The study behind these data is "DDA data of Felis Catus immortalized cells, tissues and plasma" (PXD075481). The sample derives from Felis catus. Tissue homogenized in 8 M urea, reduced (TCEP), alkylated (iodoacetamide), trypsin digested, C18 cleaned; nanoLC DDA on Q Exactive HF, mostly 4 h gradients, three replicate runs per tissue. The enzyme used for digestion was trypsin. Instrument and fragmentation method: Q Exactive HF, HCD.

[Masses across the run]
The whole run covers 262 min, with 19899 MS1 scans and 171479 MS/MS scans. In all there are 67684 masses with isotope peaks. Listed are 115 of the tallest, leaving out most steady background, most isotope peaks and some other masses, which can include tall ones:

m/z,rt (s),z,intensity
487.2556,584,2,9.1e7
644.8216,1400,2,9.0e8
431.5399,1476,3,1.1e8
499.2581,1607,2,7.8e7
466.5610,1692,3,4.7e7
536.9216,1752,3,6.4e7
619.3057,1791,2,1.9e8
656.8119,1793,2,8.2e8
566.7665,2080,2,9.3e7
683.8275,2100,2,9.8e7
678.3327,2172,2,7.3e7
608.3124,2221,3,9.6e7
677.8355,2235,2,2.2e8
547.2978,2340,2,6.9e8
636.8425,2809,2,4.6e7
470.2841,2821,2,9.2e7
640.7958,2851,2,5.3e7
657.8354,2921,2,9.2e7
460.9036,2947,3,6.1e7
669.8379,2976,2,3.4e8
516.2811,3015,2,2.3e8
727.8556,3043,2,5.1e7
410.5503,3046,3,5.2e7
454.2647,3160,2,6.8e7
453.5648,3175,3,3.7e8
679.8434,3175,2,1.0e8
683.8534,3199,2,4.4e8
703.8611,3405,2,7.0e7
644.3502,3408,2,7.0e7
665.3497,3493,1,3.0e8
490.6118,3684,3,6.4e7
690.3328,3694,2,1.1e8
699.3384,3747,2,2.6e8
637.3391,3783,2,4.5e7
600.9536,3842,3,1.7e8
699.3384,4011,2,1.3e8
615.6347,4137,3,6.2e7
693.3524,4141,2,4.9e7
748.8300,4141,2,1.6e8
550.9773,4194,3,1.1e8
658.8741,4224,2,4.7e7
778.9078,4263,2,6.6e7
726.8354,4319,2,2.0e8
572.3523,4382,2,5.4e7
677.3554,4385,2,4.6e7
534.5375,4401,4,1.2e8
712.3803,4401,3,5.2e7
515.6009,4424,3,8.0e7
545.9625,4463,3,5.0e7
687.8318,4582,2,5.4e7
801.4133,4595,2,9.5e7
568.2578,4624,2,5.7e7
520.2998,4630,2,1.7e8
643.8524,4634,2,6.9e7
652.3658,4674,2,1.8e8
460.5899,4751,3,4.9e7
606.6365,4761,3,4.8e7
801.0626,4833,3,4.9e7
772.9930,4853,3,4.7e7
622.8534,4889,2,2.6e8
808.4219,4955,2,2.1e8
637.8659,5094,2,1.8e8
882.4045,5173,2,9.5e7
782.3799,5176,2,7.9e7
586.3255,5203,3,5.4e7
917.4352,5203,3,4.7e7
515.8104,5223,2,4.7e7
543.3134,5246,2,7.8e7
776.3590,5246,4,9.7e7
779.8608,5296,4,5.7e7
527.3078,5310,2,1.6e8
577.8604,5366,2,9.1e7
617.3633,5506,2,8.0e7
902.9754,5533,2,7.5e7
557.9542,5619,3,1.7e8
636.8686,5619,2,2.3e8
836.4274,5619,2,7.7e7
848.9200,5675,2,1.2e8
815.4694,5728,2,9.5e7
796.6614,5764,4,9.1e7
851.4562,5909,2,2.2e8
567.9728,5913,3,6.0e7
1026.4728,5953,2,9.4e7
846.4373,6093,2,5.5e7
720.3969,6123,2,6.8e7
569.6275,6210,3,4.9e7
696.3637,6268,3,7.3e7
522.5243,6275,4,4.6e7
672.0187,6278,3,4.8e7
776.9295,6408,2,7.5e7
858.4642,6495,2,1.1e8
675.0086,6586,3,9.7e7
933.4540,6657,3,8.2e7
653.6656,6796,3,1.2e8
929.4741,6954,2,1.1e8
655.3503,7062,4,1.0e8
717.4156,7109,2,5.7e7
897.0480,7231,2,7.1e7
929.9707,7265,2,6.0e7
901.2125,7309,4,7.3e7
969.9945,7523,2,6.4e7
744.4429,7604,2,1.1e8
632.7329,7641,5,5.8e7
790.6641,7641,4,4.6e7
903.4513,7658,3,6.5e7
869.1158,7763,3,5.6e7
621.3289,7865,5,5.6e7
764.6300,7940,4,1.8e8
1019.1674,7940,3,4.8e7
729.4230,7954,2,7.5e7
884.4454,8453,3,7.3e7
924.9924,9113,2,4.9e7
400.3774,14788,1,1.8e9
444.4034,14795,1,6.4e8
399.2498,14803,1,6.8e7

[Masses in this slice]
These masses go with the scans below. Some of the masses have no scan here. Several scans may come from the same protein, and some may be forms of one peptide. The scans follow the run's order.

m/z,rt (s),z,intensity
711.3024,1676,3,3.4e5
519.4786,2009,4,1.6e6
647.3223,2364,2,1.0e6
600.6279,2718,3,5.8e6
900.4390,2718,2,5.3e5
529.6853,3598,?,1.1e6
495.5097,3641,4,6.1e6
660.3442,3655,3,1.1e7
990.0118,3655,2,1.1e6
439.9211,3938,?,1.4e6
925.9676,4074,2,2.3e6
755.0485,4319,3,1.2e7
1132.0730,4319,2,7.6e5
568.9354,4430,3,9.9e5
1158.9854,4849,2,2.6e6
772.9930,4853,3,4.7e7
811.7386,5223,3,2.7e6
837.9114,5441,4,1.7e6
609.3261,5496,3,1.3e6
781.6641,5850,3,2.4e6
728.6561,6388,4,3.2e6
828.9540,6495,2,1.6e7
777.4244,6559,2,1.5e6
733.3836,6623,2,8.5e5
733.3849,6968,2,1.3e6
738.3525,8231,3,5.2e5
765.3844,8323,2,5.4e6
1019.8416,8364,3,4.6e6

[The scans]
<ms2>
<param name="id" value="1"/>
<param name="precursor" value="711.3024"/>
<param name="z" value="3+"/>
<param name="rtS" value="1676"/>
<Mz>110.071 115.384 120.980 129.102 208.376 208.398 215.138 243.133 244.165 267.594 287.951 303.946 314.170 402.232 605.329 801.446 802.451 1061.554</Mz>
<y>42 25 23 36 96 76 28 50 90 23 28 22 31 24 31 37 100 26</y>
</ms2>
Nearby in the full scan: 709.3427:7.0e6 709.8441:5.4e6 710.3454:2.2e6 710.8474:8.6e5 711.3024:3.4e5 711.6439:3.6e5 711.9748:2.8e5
Peak identities: y2 +PK = 244.165 | y4 +SA = 402.232 | b2 +LE = 243.133 | b3 +A = 314.170 | y1-H2O = 129.102 | a2 = 215.138 | imm H = 110.071
Interpretation: LEAVSHASDMHC(cam)GYGDSAPK, 0.60
From: Adenylyl cyclase-associated protein (CAP1, A0ABI8AJ08), if the peptide is right

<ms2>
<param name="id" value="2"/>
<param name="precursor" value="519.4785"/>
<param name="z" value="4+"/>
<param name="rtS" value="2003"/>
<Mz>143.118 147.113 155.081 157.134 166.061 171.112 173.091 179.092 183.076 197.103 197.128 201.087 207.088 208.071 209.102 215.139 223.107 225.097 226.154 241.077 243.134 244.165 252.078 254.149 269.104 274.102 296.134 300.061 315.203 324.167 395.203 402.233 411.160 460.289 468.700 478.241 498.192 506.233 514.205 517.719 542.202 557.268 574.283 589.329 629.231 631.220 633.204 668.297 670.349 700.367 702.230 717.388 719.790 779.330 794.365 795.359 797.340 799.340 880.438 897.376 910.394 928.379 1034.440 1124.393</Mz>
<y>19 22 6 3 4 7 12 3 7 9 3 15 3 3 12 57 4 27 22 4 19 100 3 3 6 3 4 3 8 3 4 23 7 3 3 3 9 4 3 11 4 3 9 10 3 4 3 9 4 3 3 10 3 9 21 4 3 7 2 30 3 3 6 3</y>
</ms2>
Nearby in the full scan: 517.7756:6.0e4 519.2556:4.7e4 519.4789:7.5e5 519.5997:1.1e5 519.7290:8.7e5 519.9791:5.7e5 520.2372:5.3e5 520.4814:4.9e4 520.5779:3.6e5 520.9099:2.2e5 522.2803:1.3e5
Peak identities: y1 +K = 147.113 | y2 +P = 244.165 | y3 +A = 315.203 | y4 +S = 402.233 | y6 +GD = 574.283 | y8 +GY = 794.365 | y9 +C = 897.376 | y10 +H = 1034.440 | y10++ = 517.719 | y14++ = 719.790 | b2 +LE = 243.134 | y2-H2O = 226.154 | a2 = 215.139 | int(AV-CO) = 143.118 | int(AV) = 171.112 | int(EA-CO) = 173.091 | int(EA-H2O) = 183.076 | int(SH-CO) = 197.103 | int(EA) = 201.087 | int(SH-H2O) = 207.088 | int(HA) = 209.102 | int(SH) = 225.097 | int(HC) = 241.077 | int(MH) = 269.104 | int(ASD) = 274.102 | int(SHA) = 296.134 | int(VSH) = 324.167 | int(AVSH) = 395.203 | int(HASD) = 411.160
Interpretation: LEAVSHASDMHCGYGDSAPK, 0.99
From: Adenylyl cyclase-associated protein (CAP1, A0ABI8AJ08)

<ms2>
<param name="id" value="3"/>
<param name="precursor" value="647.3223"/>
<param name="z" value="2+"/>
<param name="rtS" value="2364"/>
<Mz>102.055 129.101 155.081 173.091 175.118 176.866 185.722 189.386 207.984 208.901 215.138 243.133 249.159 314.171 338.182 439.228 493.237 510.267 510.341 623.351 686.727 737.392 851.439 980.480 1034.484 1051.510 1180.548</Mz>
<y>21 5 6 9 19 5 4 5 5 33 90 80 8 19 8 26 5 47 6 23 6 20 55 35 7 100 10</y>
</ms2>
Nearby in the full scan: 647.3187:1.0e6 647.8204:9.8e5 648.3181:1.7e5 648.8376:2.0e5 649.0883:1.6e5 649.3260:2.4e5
Peak identities: y1 +R = 175.118 | y2 +Y = 338.182 | y3 +T = 439.228 | y4 +A = 510.267 | y5 +L = 623.351 | y6 +N = 737.392 | y7 +N = 851.439 | y8 +E = 980.480 | y9 +A = 1051.510 | y10 +E = 1180.548 | b2 +LE = 243.133 | b3 +A = 314.171 | y4-NH3 = 493.237 | y9-NH3 = 1034.484 | a2 = 215.138 | int(AT-H2O) = 155.081 | int(AT) = 173.091 | imm E = 102.055
Interpretation: LEAENNLATYR, 0.99
From: Glial fibrillary acidic protein (GFAP, A0ABI7WV05)

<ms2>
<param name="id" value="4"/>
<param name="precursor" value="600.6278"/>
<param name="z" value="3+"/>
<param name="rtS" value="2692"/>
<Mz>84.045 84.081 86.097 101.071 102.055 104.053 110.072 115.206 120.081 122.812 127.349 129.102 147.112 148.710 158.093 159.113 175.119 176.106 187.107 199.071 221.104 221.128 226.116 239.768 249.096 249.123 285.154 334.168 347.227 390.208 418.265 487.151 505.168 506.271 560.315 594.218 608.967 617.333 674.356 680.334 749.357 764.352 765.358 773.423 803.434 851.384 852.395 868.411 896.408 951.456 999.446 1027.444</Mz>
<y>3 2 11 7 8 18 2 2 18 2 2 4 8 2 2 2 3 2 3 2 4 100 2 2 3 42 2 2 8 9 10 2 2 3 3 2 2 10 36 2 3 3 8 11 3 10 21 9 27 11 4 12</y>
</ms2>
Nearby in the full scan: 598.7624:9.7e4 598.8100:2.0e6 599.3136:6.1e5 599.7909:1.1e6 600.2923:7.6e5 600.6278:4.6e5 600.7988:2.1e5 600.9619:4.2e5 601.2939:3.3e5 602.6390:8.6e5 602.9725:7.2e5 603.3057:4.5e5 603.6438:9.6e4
Peak identities: y1 +R = 175.119 | y4 +ASG = 390.208 | y6 +GL = 560.315 | y7 +G = 617.333 | y8 +G = 674.356 | y9 +V = 773.423 | b4 = 506.271 | b6 +SS = 680.334 | b8 +SE = 896.408 | b9 +M = 1027.444 | y1-NH3 = 158.093 | b7-H2O = 749.357 | a8 = 868.411 | int(GGGL) = 285.154 | imm E-H2O = 84.045 | imm L/I = 86.097 | imm E = 102.055 | imm M = 104.053
Interpretation: RSYVSSSEMVGGGLASGR, 0.99
From: Glial fibrillary acidic protein (GFAP, A0ABI7WV05)

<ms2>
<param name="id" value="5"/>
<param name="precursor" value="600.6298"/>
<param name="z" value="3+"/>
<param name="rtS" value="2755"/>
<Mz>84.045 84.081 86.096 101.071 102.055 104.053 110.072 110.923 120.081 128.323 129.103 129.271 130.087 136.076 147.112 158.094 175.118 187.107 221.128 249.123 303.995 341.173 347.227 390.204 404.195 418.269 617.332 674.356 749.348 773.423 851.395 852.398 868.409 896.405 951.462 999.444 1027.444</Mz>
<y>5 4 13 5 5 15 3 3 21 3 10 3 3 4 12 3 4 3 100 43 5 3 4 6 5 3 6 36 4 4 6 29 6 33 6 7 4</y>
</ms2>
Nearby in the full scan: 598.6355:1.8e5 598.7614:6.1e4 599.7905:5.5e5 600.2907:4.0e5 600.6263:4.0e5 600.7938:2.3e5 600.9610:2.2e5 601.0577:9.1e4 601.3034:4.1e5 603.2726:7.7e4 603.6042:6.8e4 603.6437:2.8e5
Same precursor as scan 4. Recurring here: scan 4's b8, b9, y1, y4, y7, y8 and y9.
Peak identities: y1 +R = 175.118 | y4 +ASG = 390.204 | y7 +GGL = 617.332 | y8 +G = 674.356 | y9 +V = 773.423 | b8 = 896.405 | b9 +M = 1027.444 | y1-NH3 = 158.094 | b7-H2O = 749.348 | a8 = 868.409 | a9 = 999.444 | imm E-H2O = 84.045 | imm L/I = 86.096 | imm E = 102.055 | imm M = 104.053 | imm Y = 136.076
Interpretation: RSYVSSSEMVGGGLASGR, 0.90
From: Glial fibrillary acidic protein (GFAP, A0ABI7WV05)

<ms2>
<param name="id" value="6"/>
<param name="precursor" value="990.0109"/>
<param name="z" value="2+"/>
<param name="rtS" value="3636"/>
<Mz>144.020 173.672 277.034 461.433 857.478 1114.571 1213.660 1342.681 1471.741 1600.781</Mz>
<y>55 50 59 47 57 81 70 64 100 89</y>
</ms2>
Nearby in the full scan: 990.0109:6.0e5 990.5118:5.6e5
Peak identities: y7 = 857.478 | y9 +QE = 1114.571 | y10 +V = 1213.660 | y11 +E = 1342.681 | y12 +E = 1471.741 | y13 +E = 1600.781
Interpretation: KIHEEEVQELQEQLAR, 0.90
From: Glial fibrillary acidic protein (GFAP, A0ABI7WV05)

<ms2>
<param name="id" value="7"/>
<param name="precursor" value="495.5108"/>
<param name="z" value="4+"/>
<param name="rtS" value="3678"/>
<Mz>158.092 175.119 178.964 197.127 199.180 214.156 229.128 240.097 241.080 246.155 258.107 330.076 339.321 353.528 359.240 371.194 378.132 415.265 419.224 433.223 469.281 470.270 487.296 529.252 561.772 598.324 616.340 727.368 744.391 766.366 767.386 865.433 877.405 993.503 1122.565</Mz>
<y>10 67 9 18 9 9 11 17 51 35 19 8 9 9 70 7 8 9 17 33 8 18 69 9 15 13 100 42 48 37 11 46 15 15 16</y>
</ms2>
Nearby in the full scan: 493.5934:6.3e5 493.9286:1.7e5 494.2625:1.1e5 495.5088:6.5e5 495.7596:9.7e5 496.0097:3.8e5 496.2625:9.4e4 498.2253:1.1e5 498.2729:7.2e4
Peak identities: y1 +R = 175.119 | y2 +A = 246.155 | y3 +L = 359.240 | y4 +Q = 487.296 | y5 +E = 616.340 | y6 +Q = 744.391 | b6 = 766.366 | b7 +V = 865.433 | b7++ = 433.223 | b8 +Q = 993.503 | b9++ +E = 561.772 | y1-NH3 = 158.092 | y2-NH3 = 229.128 | y4-NH3 = 470.270 | y5-H2O = 598.324 | y6-NH3 = 727.368 | int(QE-H2O) = 240.097 | int(QE) = 258.107 | int(QEL) = 371.194
Interpretation: KIHEEEVQELQEQLAR, 0.99
From: Glial fibrillary acidic protein (GFAP, A0ABI7WV05)

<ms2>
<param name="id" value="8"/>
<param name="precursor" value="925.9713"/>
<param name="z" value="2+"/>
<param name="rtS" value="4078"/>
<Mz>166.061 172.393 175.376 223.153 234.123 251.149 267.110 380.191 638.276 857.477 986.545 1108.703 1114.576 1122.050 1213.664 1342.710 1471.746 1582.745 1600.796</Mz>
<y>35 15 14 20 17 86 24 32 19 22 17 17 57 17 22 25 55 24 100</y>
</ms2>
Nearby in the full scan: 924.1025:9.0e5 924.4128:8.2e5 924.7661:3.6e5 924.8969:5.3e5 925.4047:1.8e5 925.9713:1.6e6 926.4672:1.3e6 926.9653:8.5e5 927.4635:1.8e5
Compared with scan 6, this peptide measures about 128.08 Da lighter. The peaks in common include that scan's y7, y9, y10, y11, y12 and y13.
Peak identities: y7 = 857.477 | y8 +E = 986.545 | y9 +Q = 1114.576 | y10 +V = 1213.664 | y11 +E = 1342.710 | y12 +E = 1471.746 | y13 +E = 1600.796 | b2 +IH = 251.149 | b3 +E = 380.191 | b5 +EE = 638.276 | y13-H2O = 1582.745 | a2 = 223.153 | int(HE) = 267.110
Interpretation: IHEEEVQELQEQLAR, 0.99
From: Glial fibrillary acidic protein (GFAP, A0ABI7WV05)

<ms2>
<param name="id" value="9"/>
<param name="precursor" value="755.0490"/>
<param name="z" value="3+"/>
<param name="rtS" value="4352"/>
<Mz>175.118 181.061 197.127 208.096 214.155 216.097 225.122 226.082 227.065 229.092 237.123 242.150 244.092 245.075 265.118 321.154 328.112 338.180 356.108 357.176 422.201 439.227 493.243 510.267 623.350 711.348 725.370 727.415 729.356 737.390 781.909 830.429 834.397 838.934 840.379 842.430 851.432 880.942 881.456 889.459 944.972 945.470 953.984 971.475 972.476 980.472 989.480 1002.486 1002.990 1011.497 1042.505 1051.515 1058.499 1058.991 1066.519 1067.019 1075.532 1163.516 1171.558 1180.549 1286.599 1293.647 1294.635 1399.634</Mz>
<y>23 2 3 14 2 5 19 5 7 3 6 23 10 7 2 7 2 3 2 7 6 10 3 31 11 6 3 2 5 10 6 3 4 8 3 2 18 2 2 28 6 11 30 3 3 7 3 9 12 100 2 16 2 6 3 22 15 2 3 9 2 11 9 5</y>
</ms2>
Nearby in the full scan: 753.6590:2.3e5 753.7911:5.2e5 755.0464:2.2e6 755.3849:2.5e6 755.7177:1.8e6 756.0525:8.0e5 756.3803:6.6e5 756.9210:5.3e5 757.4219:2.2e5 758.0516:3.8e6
Relative to scan 3, the neutral mass is about 969.50 Da heavier. The peaks in common include scan 3's y3, y4, y5, y6, y7, y8, y9 and y10.
Peak identities: y1 +R = 175.118 | y2 +Y = 338.180 | y3 +T = 439.227 | y4 +A = 510.267 | y5 +L = 623.350 | y6 +N = 737.390 | y7 +N = 851.432 | y8 +E = 980.472 | y9 +A = 1051.515 | y10 +E = 1180.549 | y11 +L = 1293.647 | y12++ +R = 725.370 | y13++ +L = 781.909 | y14++ +N = 838.934 | y15++ +T = 889.459 | y16++ +E = 953.984 | y17++ +D = 1011.497 | y18++ +Q = 1075.532 | b2 +LQ = 242.150 | b3 +D = 357.176 | y2-NH3 = 321.154 | y3-NH3 = 422.201 | y4-NH3 = 493.243 | y7-NH3 = 834.397 | y10-NH3 = 1163.516 | y14-NH3++ = 830.429 | y15-NH3++ = 880.942 | y16-H2O++ = 944.972 | y16-NH3++ = 945.470 | y17-H2O++ = 1002.486 | y17-NH3++ = 1002.990 | y18-H2O++ = 1066.519 | y18-NH3++ = 1067.019 | b2-NH3 = 225.122 | a2 = 214.155 | int(TN) = 216.097 | int(DE-H2O) = 227.065 | int(NN) = 229.092 | int(TY-CO) = 237.123 | int(QD) = 244.092 | int(DE) = 245.075 | int(TY) = 265.118
Interpretation: LQDETNLRLEAENNLATYR, 0.99
From: Glial fibrillary acidic protein (GFAP, A0ABI7WV05)

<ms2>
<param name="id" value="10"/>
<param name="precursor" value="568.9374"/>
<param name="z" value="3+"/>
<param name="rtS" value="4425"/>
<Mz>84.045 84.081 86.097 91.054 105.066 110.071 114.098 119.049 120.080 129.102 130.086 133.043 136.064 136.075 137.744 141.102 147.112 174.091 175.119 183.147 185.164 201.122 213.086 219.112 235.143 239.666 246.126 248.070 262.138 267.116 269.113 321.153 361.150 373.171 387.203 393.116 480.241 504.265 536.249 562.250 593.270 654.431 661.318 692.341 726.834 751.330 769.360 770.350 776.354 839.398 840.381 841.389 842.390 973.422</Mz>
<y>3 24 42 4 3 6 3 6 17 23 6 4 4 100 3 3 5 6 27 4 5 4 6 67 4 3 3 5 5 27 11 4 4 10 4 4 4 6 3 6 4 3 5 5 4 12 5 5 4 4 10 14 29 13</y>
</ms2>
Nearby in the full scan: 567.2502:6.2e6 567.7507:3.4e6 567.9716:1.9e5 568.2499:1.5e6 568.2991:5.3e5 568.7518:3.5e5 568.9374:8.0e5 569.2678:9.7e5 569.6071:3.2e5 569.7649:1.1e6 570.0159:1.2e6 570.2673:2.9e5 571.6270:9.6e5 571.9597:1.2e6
Peak identities: y1 +K = 147.112 | y2 +D = 262.138 | y4 +LE = 504.265 | y6 +SC(cam) = 751.330 | b4 = 536.249 | b5 +G = 593.270 | b6 +V = 692.341 | y1-H2O = 129.102 | y1-NH3 = 130.086 | y3-H2O = 373.171 | b7-H2O++ = 387.203 | int(SC(cam)L) = 361.150 | imm E-H2O = 84.045 | imm K-NH3 = 84.081 | imm L/I = 86.097 | imm F = 120.080 | imm C(cam) = 133.043 | imm Y = 136.075
Interpretation: KMEFGVVYSC(cam)LEDK, 0.99
From: Inositol-1-monophosphatase (IMPA1, A0ABI7W7E2)

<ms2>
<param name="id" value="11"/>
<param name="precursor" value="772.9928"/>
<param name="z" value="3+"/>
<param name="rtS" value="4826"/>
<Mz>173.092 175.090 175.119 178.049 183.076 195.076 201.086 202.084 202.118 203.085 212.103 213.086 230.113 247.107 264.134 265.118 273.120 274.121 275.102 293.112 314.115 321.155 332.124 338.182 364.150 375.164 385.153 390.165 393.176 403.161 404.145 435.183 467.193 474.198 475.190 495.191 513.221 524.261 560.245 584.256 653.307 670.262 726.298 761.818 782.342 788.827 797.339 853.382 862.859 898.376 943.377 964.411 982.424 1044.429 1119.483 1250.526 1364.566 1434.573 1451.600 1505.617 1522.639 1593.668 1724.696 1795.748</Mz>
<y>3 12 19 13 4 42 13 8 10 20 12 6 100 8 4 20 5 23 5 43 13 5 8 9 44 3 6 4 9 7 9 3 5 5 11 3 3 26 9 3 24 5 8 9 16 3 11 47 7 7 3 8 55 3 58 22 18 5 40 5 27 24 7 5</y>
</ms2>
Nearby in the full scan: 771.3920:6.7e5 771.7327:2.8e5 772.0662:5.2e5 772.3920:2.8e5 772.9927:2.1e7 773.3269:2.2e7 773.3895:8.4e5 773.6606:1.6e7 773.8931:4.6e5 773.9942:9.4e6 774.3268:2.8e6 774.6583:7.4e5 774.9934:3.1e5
Peak identities: y1 +R = 175.119 | y2 +Y = 338.182 | y3 +W = 524.261 | y4 +E = 653.307 | y5 +E = 782.342 | y6 +A = 853.382 | y7 +E = 982.424 | y8 +H = 1119.483 | y8++ = 560.245 | y9 +M = 1250.526 | y10 +N = 1364.566 | y11 +S = 1451.600 | y11++ = 726.298 | y12 +A = 1522.639 | y12++ = 761.818 | y13 +A = 1593.668 | y13++ = 797.339 | y14 +M = 1724.696 | y14++ = 862.859 | y15 +A = 1795.748 | y15++ = 898.376 | y17++ +YE = 1044.429 | b2 +TQ = 230.113 | b3 +Y = 393.176 | y2-NH3 = 321.155 | y7-H2O = 964.411 | y11-NH3 = 1434.573 | y12-NH3 = 1505.617 | y13-NH3++ = 788.827 | b2-H2O = 212.103 | b2-NH3 = 213.086 | b3-H2O = 375.164 | a2 = 202.118 | int(EA-CO) = 173.092 | int(AM-CO) = 175.090 | int(EA-H2O) = 183.076 | int(EA) = 201.086 | int(SN) = 202.084 | int(AM) = 203.085 | int(YE-CO) = 265.118 | int(ASN) = 273.120 | int(AMA) = 274.121 | int(YE-H2O) = 275.102 | int(YE) = 293.112 | int(EAM-H2O) = 314.115 | int(EAM) = 332.124 | int(YEA) = 364.150 | int(EAMA) = 403.161 | int(YEAM) = 495.191
Interpretation: TQYEAMAASNMHEAEEWYR, 0.99
From: Glial fibrillary acidic protein (GFAP, A0ABI7WV05)

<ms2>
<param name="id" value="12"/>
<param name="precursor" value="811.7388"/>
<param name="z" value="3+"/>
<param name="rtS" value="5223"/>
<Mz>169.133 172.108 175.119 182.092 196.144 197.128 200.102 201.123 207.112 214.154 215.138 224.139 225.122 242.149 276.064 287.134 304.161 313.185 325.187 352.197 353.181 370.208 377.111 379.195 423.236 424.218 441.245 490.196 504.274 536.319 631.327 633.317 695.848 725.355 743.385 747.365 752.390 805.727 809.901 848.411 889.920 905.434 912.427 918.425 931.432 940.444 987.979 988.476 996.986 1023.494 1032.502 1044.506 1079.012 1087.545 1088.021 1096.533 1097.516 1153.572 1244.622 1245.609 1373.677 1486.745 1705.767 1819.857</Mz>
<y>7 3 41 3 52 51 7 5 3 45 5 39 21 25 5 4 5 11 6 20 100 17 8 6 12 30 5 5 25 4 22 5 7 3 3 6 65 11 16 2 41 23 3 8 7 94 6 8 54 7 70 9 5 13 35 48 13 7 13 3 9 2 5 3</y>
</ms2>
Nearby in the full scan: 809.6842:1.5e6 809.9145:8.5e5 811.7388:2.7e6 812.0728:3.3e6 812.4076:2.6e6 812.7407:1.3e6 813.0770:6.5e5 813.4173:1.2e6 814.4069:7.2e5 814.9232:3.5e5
Peak identities: y1 +R = 175.119 | y2 +E = 304.161 | y4 +SL = 504.274 | y5 +E = 633.317 | y6 +N = 747.365 | y7 +T = 848.411 | y8 +G = 905.434 | y11++ +SLR = 631.327 | y12++ +E = 695.848 | y13++ +L = 752.390 | y14++ +D = 809.901 | y15++ +C(cam) = 889.920 | y16++ +T = 940.444 | y17++ +L = 996.986 | y18++ +A = 1032.502 | y19++ +Q = 1096.533 | b2 +QL = 242.149 | b3 +Q = 370.208 | b4 +A = 441.245 | y2-NH3 = 287.134 | y9-NH3 = 1044.506 | y11-NH3 = 1244.622 | y13-NH3 = 1486.745 | y13-H2O++ = 743.385 | y16-H2O++ = 931.432 | y17-H2O++ = 987.979 | y17-NH3++ = 988.476 | y18-H2O++ = 1023.494 | y19-NH3++ = 1088.021 | b2-H2O = 224.139 | b2-NH3 = 225.122 | b3-H2O = 352.197 | b3-NH3 = 353.181 | b4-H2O = 423.236 | b4-NH3 = 424.218 | b5-H2O = 536.319 | b8-H2O = 912.427 | a2 = 214.154 | precursor-H2O+++ = 805.727 | int(QA-CO) = 172.108 | int(LT-H2O) = 197.128 | int(QA) = 200.102 | int(SL) = 201.123 | int(LT) = 215.138 | int(C(cam)D) = 276.064 | int(LQA) = 313.185 | int(TC(cam)D) = 377.111 | int(LTC(cam)D) = 490.196
Interpretation: QLQALTC(cam)DLESLRGTNESLER, 0.99
From: Glial fibrillary acidic protein (GFAP, A0ABI7WV05)

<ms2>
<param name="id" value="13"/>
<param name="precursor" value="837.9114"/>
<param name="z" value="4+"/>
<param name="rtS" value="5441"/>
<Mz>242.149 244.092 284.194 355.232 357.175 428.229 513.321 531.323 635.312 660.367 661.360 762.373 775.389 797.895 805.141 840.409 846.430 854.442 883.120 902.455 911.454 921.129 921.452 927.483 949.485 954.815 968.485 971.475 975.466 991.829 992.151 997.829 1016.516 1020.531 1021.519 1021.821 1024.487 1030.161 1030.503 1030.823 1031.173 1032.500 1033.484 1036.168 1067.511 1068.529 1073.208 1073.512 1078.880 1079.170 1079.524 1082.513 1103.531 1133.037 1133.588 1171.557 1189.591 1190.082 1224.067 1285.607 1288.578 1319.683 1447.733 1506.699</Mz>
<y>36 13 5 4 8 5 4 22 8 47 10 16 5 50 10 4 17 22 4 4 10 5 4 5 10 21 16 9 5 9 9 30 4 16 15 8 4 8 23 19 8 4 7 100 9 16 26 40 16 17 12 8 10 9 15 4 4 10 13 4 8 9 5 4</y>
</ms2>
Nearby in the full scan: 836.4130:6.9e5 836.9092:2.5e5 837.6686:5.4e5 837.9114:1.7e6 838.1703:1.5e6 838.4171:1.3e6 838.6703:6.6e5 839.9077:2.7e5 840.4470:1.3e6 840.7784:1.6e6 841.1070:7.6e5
Peak identities: y5 = 531.323 | y6 +E = 660.367 | y7 +D = 775.389 | y8 +A = 846.430 | y9 +E = 975.466 | y10 +Q = 1103.531 | y13++ +TYR = 762.373 | y14++ +A = 797.895 | y15++ +L = 854.442 | y16++ +N = 911.454 | y17++ +N = 968.485 | y19++ +AE = 1068.529 | y20++ +E = 1133.037 | y21++ +L = 1189.591 | y24+++ +NLR(cit) = 921.452 | y28+++ = 1079.170 | b2 +LQ = 242.149 | b3 +D = 357.175 | b8 = 971.475 | y5-H2O = 513.321 | y13-NH3 = 1506.699 | y16-H2O++ = 902.455 | y18-NH3++ = 1024.487
Interpretation: LQDETNLR(cit)LEAENNLATYRQEADEATLAR, 0.60; LQDETN(deam)LRLEAENNLATYRQEADEATLAR, 0.30
These differ only in where the modification sits.
From: Glial fibrillary acidic protein (GFAP, A0ABI7WV05)

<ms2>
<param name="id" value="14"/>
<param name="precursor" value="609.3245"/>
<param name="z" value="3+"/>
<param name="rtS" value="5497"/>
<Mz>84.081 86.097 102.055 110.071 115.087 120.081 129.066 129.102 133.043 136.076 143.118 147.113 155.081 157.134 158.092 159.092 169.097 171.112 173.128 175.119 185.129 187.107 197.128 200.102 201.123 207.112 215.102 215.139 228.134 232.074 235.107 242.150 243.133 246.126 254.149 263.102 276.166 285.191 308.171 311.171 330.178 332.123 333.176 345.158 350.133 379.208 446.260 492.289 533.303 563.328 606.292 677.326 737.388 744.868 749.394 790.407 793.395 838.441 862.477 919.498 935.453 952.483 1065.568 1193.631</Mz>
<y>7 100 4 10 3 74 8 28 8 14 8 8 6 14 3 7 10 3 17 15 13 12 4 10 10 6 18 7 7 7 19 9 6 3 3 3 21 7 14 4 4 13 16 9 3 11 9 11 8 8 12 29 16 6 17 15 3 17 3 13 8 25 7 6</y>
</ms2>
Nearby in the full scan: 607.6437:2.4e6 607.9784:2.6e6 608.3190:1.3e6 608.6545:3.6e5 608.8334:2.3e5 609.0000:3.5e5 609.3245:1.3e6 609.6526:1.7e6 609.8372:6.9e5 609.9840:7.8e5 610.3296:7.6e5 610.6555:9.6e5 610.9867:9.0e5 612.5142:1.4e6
Peak identities: y1 +R = 175.119 | y2 +T = 276.166 | y4 +KE = 533.303 | y6 +GF = 737.388 | y7 +T = 838.441 | y8 +N = 952.483 | y9 +L = 1065.568 | y11 +GA = 1193.631 | b2 +VD = 215.102 | y1-NH3 = 158.092 | y8-NH3 = 935.453 | a2 = 187.107 | int(AG) = 129.066 | int(LA-CO) = 157.134 | int(SL-CO) = 173.128 | int(LA) = 185.129 | int(AGA) = 200.102 | int(SL) = 201.123 | int(FS-CO) = 207.112 | int(LN) = 228.134 | int(FS) = 235.107 | int(LAG) = 242.150 | int(DF) = 263.102 | int(DFS-H2O) = 332.123 | int(DFS) = 350.133 | imm K-NH3 = 84.081 | imm L/I = 86.097 | imm E = 102.055 | imm F = 120.081
Interpretation: VDFSLAGALNTGFKETR, 0.99
From: Glial fibrillary acidic protein (GFAP, A0ABI7WV05)

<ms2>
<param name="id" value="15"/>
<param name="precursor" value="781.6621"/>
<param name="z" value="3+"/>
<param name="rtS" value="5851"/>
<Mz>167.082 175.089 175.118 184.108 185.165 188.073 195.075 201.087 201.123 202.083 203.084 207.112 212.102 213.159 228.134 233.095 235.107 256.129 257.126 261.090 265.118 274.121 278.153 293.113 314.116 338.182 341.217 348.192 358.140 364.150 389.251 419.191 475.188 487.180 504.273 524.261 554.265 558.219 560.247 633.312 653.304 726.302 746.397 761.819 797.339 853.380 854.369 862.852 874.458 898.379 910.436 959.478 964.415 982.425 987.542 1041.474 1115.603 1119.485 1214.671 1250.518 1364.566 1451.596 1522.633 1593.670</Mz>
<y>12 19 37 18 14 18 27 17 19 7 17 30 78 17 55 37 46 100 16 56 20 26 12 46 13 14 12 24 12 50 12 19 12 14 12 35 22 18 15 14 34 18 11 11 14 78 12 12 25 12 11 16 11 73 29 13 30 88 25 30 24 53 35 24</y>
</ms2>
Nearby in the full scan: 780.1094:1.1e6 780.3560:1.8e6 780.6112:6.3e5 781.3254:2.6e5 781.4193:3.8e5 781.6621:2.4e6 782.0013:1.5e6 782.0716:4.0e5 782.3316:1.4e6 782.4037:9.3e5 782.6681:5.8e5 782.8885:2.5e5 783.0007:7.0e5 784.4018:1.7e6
Against scan 11, this peptide measures about 26.01 Da heavier. The peaks in common include scan 11's y11, y11++, y12, y12++, y13, y13++, y14++ and y15++. Shifted by that mass: that scan's b2 to 256.129, b3 to 419.191.
Peak identities: y1 +R = 175.118 | y2 +Y = 338.182 | y3 +W = 524.261 | y4 +E = 653.304 | y6 +AE = 853.380 | y7 +E = 982.425 | y8 +H = 1119.485 | y8++ = 560.247 | y9 +M = 1250.518 | y10 +N = 1364.566 | y11 +S = 1451.596 | y11++ = 726.302 | y12 +A = 1522.633 | y12++ = 761.819 | y13 +A = 1593.670 | y13++ = 797.339 | y14++ +M = 862.852 | y15++ +A = 898.379 | b2 +(+26)-TQ = 256.129 | b3 +Y = 419.191 | y7-H2O = 964.415 | a2 = 228.134 | int(AM-CO) = 175.089 | int(EA) = 201.087 | int(SN) = 202.083 | int(AM) = 203.084 | int(YE-CO) = 265.118 | int(AMA) = 274.121 | int(YE) = 293.113 | int(YEA) = 364.150
Interpretation: (+26)-TQYEAMAASNMHEAEEWYR, 0.65
From: Glial fibrillary acidic protein (GFAP, A0ABI7WV05), if the peptide is right

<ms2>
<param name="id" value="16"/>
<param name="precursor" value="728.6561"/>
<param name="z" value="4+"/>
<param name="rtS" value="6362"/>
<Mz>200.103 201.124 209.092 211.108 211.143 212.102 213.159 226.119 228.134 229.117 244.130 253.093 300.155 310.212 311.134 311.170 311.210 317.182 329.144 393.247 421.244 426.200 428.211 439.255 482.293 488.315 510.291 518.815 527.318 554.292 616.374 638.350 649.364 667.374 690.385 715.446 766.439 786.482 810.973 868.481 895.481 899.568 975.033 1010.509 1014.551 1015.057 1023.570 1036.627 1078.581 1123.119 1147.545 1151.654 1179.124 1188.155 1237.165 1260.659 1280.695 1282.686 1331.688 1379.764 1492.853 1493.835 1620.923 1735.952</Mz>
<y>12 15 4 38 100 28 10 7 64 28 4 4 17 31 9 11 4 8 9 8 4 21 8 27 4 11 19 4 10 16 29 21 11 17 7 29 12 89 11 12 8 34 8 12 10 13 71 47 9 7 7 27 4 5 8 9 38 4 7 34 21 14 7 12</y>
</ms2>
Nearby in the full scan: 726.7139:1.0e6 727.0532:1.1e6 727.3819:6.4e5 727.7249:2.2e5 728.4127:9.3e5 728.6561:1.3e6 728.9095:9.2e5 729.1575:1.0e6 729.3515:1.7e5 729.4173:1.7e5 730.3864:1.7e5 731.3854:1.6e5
Peak identities: y4 = 488.315 | y5 +Q = 616.374 | y6 +V = 715.446 | y7 +A = 786.482 | y8 +L = 899.568 | y9 +H = 1036.627 | y9++ = 518.815 | y10 +D = 1151.654 | y11 +E = 1280.695 | y12 +V = 1379.764 | y12++ = 690.385 | y13 +L = 1492.853 | y14 +K = 1620.923 | y14++ = 810.973 | y15 +D = 1735.952 | y15++ = 868.481 | y17++ +NV = 975.033 | y18++ +P = 1023.570 | y20++ +AQ = 1123.119 | y22++ +VE = 1237.165 | b2 +VQ = 228.134 | b14++ = 766.439 | y18-H2O++ = 1014.551 | y18-NH3++ = 1015.057 | y19-H2O++ = 1078.581 | y21-NH3++ = 1179.124 | b2-NH3 = 211.108 | b4-NH3 = 421.244 | b6-NH3 = 649.364 | int(AQ) = 200.103 | int(SL) = 201.124 | int(PL) = 211.143 | int(PN) = 212.102 | int(LV) = 213.159 | int(QP) = 226.119 | int(VE) = 229.117 | int(DK) = 244.130 | int(DH) = 253.093 | int(VEA) = 300.155 | int(PLV) = 310.212 | int(EAQ-H2O) = 311.134 | int(PNV) = 311.170 | int(EAQ) = 329.144 | int(EAQP) = 426.200 | int(VEAQ) = 428.211 | int(PLVE) = 439.255 | int(PLVEA) = 510.291 | int(PNVDK) = 554.292 | int(PLVEAQ) = 638.350 | int(PNVDKL) = 667.374
Interpretation: VQPLVEAQPNVDKLVEDHLAVQSLIR isolated at M+1, 0.55; VQ(deam)PLVEAQPNVDKLVEDHLAVQSLIR, 0.40
Deamidation and a 13C precursor both add about 1 Da.
From: 2-oxoglutarate dehydrogenase complex component E1 (OGDH, A0ABI7XWC9)

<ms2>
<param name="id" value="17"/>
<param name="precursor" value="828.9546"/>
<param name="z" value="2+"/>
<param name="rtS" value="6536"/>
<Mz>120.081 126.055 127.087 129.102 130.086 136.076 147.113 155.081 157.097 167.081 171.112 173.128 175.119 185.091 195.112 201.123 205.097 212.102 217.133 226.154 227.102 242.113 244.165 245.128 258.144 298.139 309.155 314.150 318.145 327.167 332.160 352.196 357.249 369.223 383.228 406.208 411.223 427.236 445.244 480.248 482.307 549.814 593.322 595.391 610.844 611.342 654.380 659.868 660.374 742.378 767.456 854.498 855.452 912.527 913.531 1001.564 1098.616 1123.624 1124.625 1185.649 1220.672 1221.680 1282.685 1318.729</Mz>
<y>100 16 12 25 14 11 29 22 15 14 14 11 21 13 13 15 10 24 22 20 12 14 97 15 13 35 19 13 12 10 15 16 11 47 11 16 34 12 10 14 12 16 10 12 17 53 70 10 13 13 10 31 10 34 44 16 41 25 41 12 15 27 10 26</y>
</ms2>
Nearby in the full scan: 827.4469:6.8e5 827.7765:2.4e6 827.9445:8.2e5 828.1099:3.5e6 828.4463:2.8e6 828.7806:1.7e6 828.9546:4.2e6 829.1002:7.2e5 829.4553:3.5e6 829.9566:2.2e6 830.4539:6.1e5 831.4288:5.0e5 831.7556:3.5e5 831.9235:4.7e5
Peak identities: y1 +K = 147.113 | y2 +P = 244.165 | y3 +L = 357.249 | y6 +PEA = 654.380 | y8 +SL = 854.498 | y9 +F = 1001.564 | y10 +P = 1098.616 | y10++ = 549.814 | y11 +S = 1185.649 | y11++ = 593.322 | b2 +IG = 171.112 | y1-H2O = 129.102 | y1-NH3 = 130.086 | y2-H2O = 226.154 | int(GPS) = 242.113 | int(PEA) = 298.139 | int(SPF-H2O) = 314.150 | int(SPF) = 332.160 | int(LPEA) = 411.223 | int(PFSL) = 445.244 | imm F = 120.081
Interpretation: IGFGPSPFSLPEALPK, 0.99
From: IF rod domain-containing protein (NEFH, A0ABI7ZCU4)
Likely interfering peptide: FSTSGLSISGLNPPPNPGYLLPPR [z=3] - y1 = 175.119 | y3 = 369.223 | y4 = 482.307 | y5 = 595.391 | y8 = 912.527 | y10 = 1123.624 | y11 = 1220.672

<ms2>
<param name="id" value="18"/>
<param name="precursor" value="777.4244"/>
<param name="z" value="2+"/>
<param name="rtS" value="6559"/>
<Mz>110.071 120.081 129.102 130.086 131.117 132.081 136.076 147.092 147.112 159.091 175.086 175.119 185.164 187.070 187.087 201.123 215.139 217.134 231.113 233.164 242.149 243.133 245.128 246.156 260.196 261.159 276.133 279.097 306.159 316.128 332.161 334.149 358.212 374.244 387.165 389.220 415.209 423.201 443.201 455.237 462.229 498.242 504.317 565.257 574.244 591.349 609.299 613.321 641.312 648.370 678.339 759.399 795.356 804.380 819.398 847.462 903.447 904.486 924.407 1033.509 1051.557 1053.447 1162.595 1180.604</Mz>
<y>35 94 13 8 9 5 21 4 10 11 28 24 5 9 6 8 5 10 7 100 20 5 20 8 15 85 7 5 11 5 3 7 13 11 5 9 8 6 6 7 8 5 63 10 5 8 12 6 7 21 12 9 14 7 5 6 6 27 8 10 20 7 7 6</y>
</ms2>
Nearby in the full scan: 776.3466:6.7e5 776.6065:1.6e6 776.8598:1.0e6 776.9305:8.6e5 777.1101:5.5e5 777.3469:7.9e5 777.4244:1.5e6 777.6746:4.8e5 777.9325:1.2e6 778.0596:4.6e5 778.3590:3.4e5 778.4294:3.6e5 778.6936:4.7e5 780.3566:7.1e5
Peak identities: y1 +K = 147.112 | b2 +FL = 261.159 | b3 +I = 374.244 | b11 = 1180.604 | y1-H2O = 129.102 | y1-NH3 = 130.086 | b11-H2O = 1162.595 | a2 = 233.164 | imm H = 110.071 | imm F = 120.081
Interpretation: FLIAHNPTNATLNK, 0.40; PFKLYLQRNSMR isolated at M+1, 0.25; FLIAHNPTNATNLK, 0.10
From: Uncharacterized protein (A0ABI7ZG88), if the peptide is right
Likely interfering peptide: AFVHWYVGEGMEEGEFSEAR [z=3] - y1 = 175.119 | y2 = 246.156 | b4 = 455.237 | y4 = 462.229 | y5 = 609.299 | b6 = 804.380 | b7 = 903.447 | y8 = 924.407 | y9 = 1053.447

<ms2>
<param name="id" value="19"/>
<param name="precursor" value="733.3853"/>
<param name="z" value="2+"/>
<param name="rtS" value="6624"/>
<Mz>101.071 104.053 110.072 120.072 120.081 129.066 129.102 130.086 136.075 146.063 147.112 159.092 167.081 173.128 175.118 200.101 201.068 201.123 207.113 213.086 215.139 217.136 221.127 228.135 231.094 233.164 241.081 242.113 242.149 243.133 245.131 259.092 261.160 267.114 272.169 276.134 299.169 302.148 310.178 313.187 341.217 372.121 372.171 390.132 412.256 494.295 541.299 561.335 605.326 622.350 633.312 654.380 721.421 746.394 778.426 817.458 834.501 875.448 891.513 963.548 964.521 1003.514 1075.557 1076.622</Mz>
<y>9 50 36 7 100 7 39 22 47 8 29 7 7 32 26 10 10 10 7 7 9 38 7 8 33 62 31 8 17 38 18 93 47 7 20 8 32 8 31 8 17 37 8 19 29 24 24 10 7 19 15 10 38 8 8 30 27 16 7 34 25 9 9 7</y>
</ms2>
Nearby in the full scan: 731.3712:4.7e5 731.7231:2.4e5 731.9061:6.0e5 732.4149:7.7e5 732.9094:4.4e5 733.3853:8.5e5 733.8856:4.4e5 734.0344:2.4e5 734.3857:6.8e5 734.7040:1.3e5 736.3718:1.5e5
Peak identities: y1 +K = 147.112 | y2 +Y = 310.178 | y4 +AI = 494.295 | y5 +Q = 622.350 | y6 +V = 721.421 | y7 +I = 834.501 | y8 +E = 963.548 | y9 +L = 1076.622 | b2 +EE = 259.092 | b3 +M = 390.132 | y1-H2O = 129.102 | y1-NH3 = 130.086 | y5-NH3 = 605.326 | b2-H2O = 241.081 | b3-H2O = 372.121 | a2 = 231.094 | int(VQA) = 299.169 | int(QAI) = 313.187 | int(IVQ) = 341.217 | int(IVQA) = 412.256 | imm Q = 101.071 | imm M = 104.053 | imm Y = 136.075
Interpretation: EEMLEIVQAIYK, 0.99
From: Neuron-specific calcium-binding protein hippocalcin (HPCA, A0ABI8AP26)

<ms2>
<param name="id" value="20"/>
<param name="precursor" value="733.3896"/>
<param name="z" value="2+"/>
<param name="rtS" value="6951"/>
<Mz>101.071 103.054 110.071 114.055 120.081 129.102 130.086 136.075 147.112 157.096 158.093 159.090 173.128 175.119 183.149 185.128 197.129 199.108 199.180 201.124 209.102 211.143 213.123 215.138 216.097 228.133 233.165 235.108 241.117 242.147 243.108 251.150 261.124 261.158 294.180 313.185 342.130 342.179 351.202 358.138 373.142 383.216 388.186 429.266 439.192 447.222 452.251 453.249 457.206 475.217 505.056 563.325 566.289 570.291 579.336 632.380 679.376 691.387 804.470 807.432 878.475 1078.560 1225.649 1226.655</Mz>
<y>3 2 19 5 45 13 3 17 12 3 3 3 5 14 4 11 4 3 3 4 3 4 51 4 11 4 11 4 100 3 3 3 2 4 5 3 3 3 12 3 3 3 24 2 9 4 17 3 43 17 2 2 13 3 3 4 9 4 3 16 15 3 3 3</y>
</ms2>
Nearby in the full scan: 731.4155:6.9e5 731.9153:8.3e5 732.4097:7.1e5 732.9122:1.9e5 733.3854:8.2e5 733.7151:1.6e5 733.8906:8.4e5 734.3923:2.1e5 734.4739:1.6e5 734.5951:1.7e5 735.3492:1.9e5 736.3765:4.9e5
Peak identities: y1 +K = 147.112 | y2 +F = 294.180 | y3 +G = 351.202 | y4 +T = 452.251 | y5 +N = 566.289 | y6 +L = 679.376 | y8 +GA = 807.432 | y9 +A = 878.475 | y12 +FSL = 1225.649 | b2 +(+26)-VD = 241.117 | b3 +F = 388.186 | b4 +S = 475.217 | y1-H2O = 129.102 | y1-NH3 = 130.086 | b4-H2O = 457.206 | b5-H2O = 570.291 | a2 = 213.123 | a4 = 447.222 | int(SL-CO) = 173.128 | int(LA) = 185.128 | int(SL) = 201.124 | int(NT) = 216.097 | int(LN) = 228.133 | int(FS) = 235.108 | int(LAG) = 242.147 | int(LAGA) = 313.185 | imm F = 120.081 | y12 isotope = 1226.655
Interpretation: (+26)-VDFSLAGALNTGFK, 0.90
From: Glial fibrillary acidic protein (GFAP, A0ABI7WV05)

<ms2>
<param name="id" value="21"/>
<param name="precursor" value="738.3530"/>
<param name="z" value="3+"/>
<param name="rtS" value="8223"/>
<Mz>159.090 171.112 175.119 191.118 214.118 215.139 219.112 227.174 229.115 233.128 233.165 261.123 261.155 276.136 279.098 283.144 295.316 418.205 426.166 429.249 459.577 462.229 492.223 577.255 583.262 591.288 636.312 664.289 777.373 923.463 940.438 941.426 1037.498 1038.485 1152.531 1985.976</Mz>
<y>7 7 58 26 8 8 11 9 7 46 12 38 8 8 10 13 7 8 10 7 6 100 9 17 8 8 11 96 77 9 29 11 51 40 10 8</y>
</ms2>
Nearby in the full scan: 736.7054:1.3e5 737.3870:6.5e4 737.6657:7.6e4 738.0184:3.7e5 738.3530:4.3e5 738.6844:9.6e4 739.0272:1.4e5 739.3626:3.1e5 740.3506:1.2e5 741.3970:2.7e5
Peak identities: y1 +R = 175.119 | y4 +GTE = 462.229 | y5 +D = 577.255 | y6 +S = 664.289 | y7 +L = 777.373 | y8 +Y = 940.438 | y9 +P = 1037.498 | y10 +D = 1152.531 | b2 +AF = 219.112 | b3 +G = 276.136 | b6 +FNV = 636.312 | a2 = 191.118 | int(NV) = 214.118 | int(PY-CO) = 233.128 | int(PY) = 261.123 | int(YD) = 279.098 | int(GFNV) = 418.205 | int(FYD) = 426.166
Interpretation: AFGFNVLFYDPYLSDGTER isolated at M+2, 0.98
From: C-terminal binding protein 1 (CTBP1, A0ABI7VU61)

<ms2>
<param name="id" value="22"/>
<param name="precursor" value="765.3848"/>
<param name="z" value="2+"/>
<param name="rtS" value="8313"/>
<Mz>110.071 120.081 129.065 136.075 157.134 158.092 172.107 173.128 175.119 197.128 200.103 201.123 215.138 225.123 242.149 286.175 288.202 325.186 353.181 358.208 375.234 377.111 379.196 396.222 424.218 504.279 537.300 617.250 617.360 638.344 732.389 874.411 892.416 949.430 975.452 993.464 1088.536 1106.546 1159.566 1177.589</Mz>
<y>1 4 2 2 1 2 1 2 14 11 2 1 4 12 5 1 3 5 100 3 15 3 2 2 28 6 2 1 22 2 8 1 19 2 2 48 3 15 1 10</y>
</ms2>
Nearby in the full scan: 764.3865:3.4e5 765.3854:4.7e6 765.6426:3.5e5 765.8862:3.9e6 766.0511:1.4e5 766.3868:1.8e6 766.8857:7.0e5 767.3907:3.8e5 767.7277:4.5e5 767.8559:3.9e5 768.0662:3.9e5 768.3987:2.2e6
Peak identities: y1 +R = 175.119 | y2 +L = 288.202 | y3 +S = 375.234 | y4 +E = 504.279 | y5 +L = 617.360 | y6 +D = 732.389 | y7 +C(cam) = 892.416 | y8 +T = 993.464 | y9 +L = 1106.546 | y10 +A = 1177.589 | b2 +(pyro)-QL = 225.123 | b3 +Q = 353.181 | b4 +A = 424.218 | b5 +L = 537.300 | b6 +T = 638.344 | y1-NH3 = 158.092 | y3-NH3 = 358.208 | y7-H2O = 874.411 | y8-H2O = 975.452 | y9-H2O = 1088.536 | y10-H2O = 1159.566 | a2 = 197.128 | a3 = 325.186 | a4 = 396.222 | int(QA-CO) = 172.107 | int(SL-CO) = 173.128 | int(QA) = 200.103 | int(SL) = 201.123 | int(LT) = 215.138 | int(LQ) = 242.149 | int(ALT) = 286.175 | int(TC(cam)D) = 377.111
Interpretation: (pyro)-QLQALTC(cam)DLESLR, 0.99
From: Glial fibrillary acidic protein (GFAP, A0ABI7WV05)

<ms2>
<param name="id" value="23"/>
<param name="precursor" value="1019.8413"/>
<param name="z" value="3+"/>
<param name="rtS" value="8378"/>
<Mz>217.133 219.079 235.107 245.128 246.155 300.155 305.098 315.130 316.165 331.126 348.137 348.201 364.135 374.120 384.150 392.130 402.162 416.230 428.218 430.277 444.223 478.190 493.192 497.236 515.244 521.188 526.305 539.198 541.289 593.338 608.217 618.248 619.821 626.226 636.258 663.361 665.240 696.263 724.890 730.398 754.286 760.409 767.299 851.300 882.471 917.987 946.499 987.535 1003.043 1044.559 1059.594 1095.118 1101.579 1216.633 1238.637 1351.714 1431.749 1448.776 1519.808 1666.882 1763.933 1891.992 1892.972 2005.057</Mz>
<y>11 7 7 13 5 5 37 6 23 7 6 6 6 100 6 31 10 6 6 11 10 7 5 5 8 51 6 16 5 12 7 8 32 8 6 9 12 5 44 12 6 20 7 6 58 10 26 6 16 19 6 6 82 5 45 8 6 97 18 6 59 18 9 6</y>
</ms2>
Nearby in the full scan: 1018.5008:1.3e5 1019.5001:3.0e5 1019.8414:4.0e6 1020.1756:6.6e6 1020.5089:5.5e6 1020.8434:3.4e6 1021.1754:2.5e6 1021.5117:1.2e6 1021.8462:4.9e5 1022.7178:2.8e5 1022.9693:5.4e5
Peak identities: y2 +AR = 246.155 | y4 +AL = 430.277 | y5 +Y = 593.338 | y6 +H = 730.398 | y9 +GSL = 987.535 | y10 +G = 1044.559 | y11 +G = 1101.579 | y12 +H = 1238.637 | y12++ = 619.821 | y13 +L = 1351.714 | y14 +P = 1448.776 | y14++ = 724.890 | y15 +A = 1519.808 | y15++ = 760.409 | y16 +F = 1666.882 | y17 +P = 1763.933 | y17++ = 882.471 | y18++ +A = 917.987 | y19 +G = 1891.992 | y19++ = 946.499 | y20 +L = 2005.057 | y20++ = 1003.043 | y21++ +L = 1059.594 | y25++ = 1216.633 | b2 +(ac)-MM = 305.098 | b3 +S = 392.130 | b4 +F = 539.198 | b5 +S = 626.226 | b7 +GA = 754.286 | y14-NH3 = 1431.749 | b3-H2O = 374.120 | b4-H2O = 521.188 | b5-H2O = 608.217 | b6-H2O = 665.240 | b8-H2O = 851.300 | a3 = 364.135 | int(PF-CO) = 217.133 | int(MS) = 219.079 | int(SF) = 235.107 | int(PF) = 245.128 | int(DAL) = 300.155 | int(GADA) = 315.130 | int(APF) = 316.165 | int(SGAD) = 331.126 | int(PLH) = 348.201 | int(PFAPL) = 526.305 | int(PFAPLH) = 663.361
Interpretation: (ac)-MMSFSGADALLGAPFAPLHGGGSLHYALAR, 0.99
From: IF rod domain-containing protein (NEFH, A0ABI7ZCU4)

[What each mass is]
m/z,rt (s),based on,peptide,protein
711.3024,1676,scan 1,LEAVSHASDMHC(cam)GYGDSAPK (uncertain),"CAP1, if the peptide is right"
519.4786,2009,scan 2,LEAVSHASDMHCGYGDSAPK,CAP1
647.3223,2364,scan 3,LEAENNLATYR,GFAP
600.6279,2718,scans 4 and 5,RSYVSSSEMVGGGLASGR,GFAP
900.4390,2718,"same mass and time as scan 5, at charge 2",RSYVSSSEMVGGGLASGR,GFAP
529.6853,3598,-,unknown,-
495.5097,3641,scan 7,KIHEEEVQELQEQLAR,GFAP
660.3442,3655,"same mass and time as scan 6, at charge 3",KIHEEEVQELQEQLAR,GFAP
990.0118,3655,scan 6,KIHEEEVQELQEQLAR,GFAP
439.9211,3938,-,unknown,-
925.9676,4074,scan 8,IHEEEVQELQEQLAR,GFAP
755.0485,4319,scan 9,LQDETNLRLEAENNLATYR,GFAP
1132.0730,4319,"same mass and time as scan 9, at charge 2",LQDETNLRLEAENNLATYR,GFAP
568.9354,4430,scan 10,KMEFGVVYSC(cam)LEDK,IMPA1
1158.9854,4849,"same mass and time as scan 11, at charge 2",TQYEAMAASNMHEAEEWYR,GFAP
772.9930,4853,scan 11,TQYEAMAASNMHEAEEWYR,GFAP
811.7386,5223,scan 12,QLQALTC(cam)DLESLRGTNESLER,GFAP
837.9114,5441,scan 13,LQDETNLR(cit)LEAENNLATYRQEADEATLAR (site uncertain),GFAP
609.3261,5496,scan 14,VDFSLAGALNTGFKETR,GFAP
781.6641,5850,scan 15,(+26)-TQYEAMAASNMHEAEEWYR (uncertain),"GFAP, if the peptide is right"
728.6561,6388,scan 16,VQPLVEAQPNVDKLVEDHLAVQSLIR isolated at M+1 (uncertain),OGDH
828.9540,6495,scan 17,IGFGPSPFSLPEALPK,NEFH
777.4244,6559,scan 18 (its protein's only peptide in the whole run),FLIAHNPTNATLNK (only a guess),"Uncharacterized protein (A0ABI7ZG88), if the peptide is right (rests on one peptide)"
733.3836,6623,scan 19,EEMLEIVQAIYK,HPCA
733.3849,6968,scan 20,(+26)-VDFSLAGALNTGFK,GFAP
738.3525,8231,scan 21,AFGFNVLFYDPYLSDGTER isolated at M+2,CTBP1
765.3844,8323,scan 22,(pyro)-QLQALTC(cam)DLESLR,GFAP
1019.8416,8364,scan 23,(ac)-MMSFSGADALLGAPFAPLHGGGSLHYALAR,NEFH

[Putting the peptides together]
- Scans 3, 4, 5, 6, 7, 8, 9, 11, 12, 13, 14, 20 and 22: 11 peptides of Glial fibrillary acidic protein (GFAP, A0ABI7WV05). These scans cover residues 12-29, 50-66, 155-183, 202-217, 240-258 and 288-308 of its 472 residues. Scan 15 may belong here too.
- Scans 17 and 23: 2 peptides of IF rod domain-containing protein (NEFH, A0ABI7ZCU4). These scans cover residues 1-30 and 410-425 of its 1098 residues.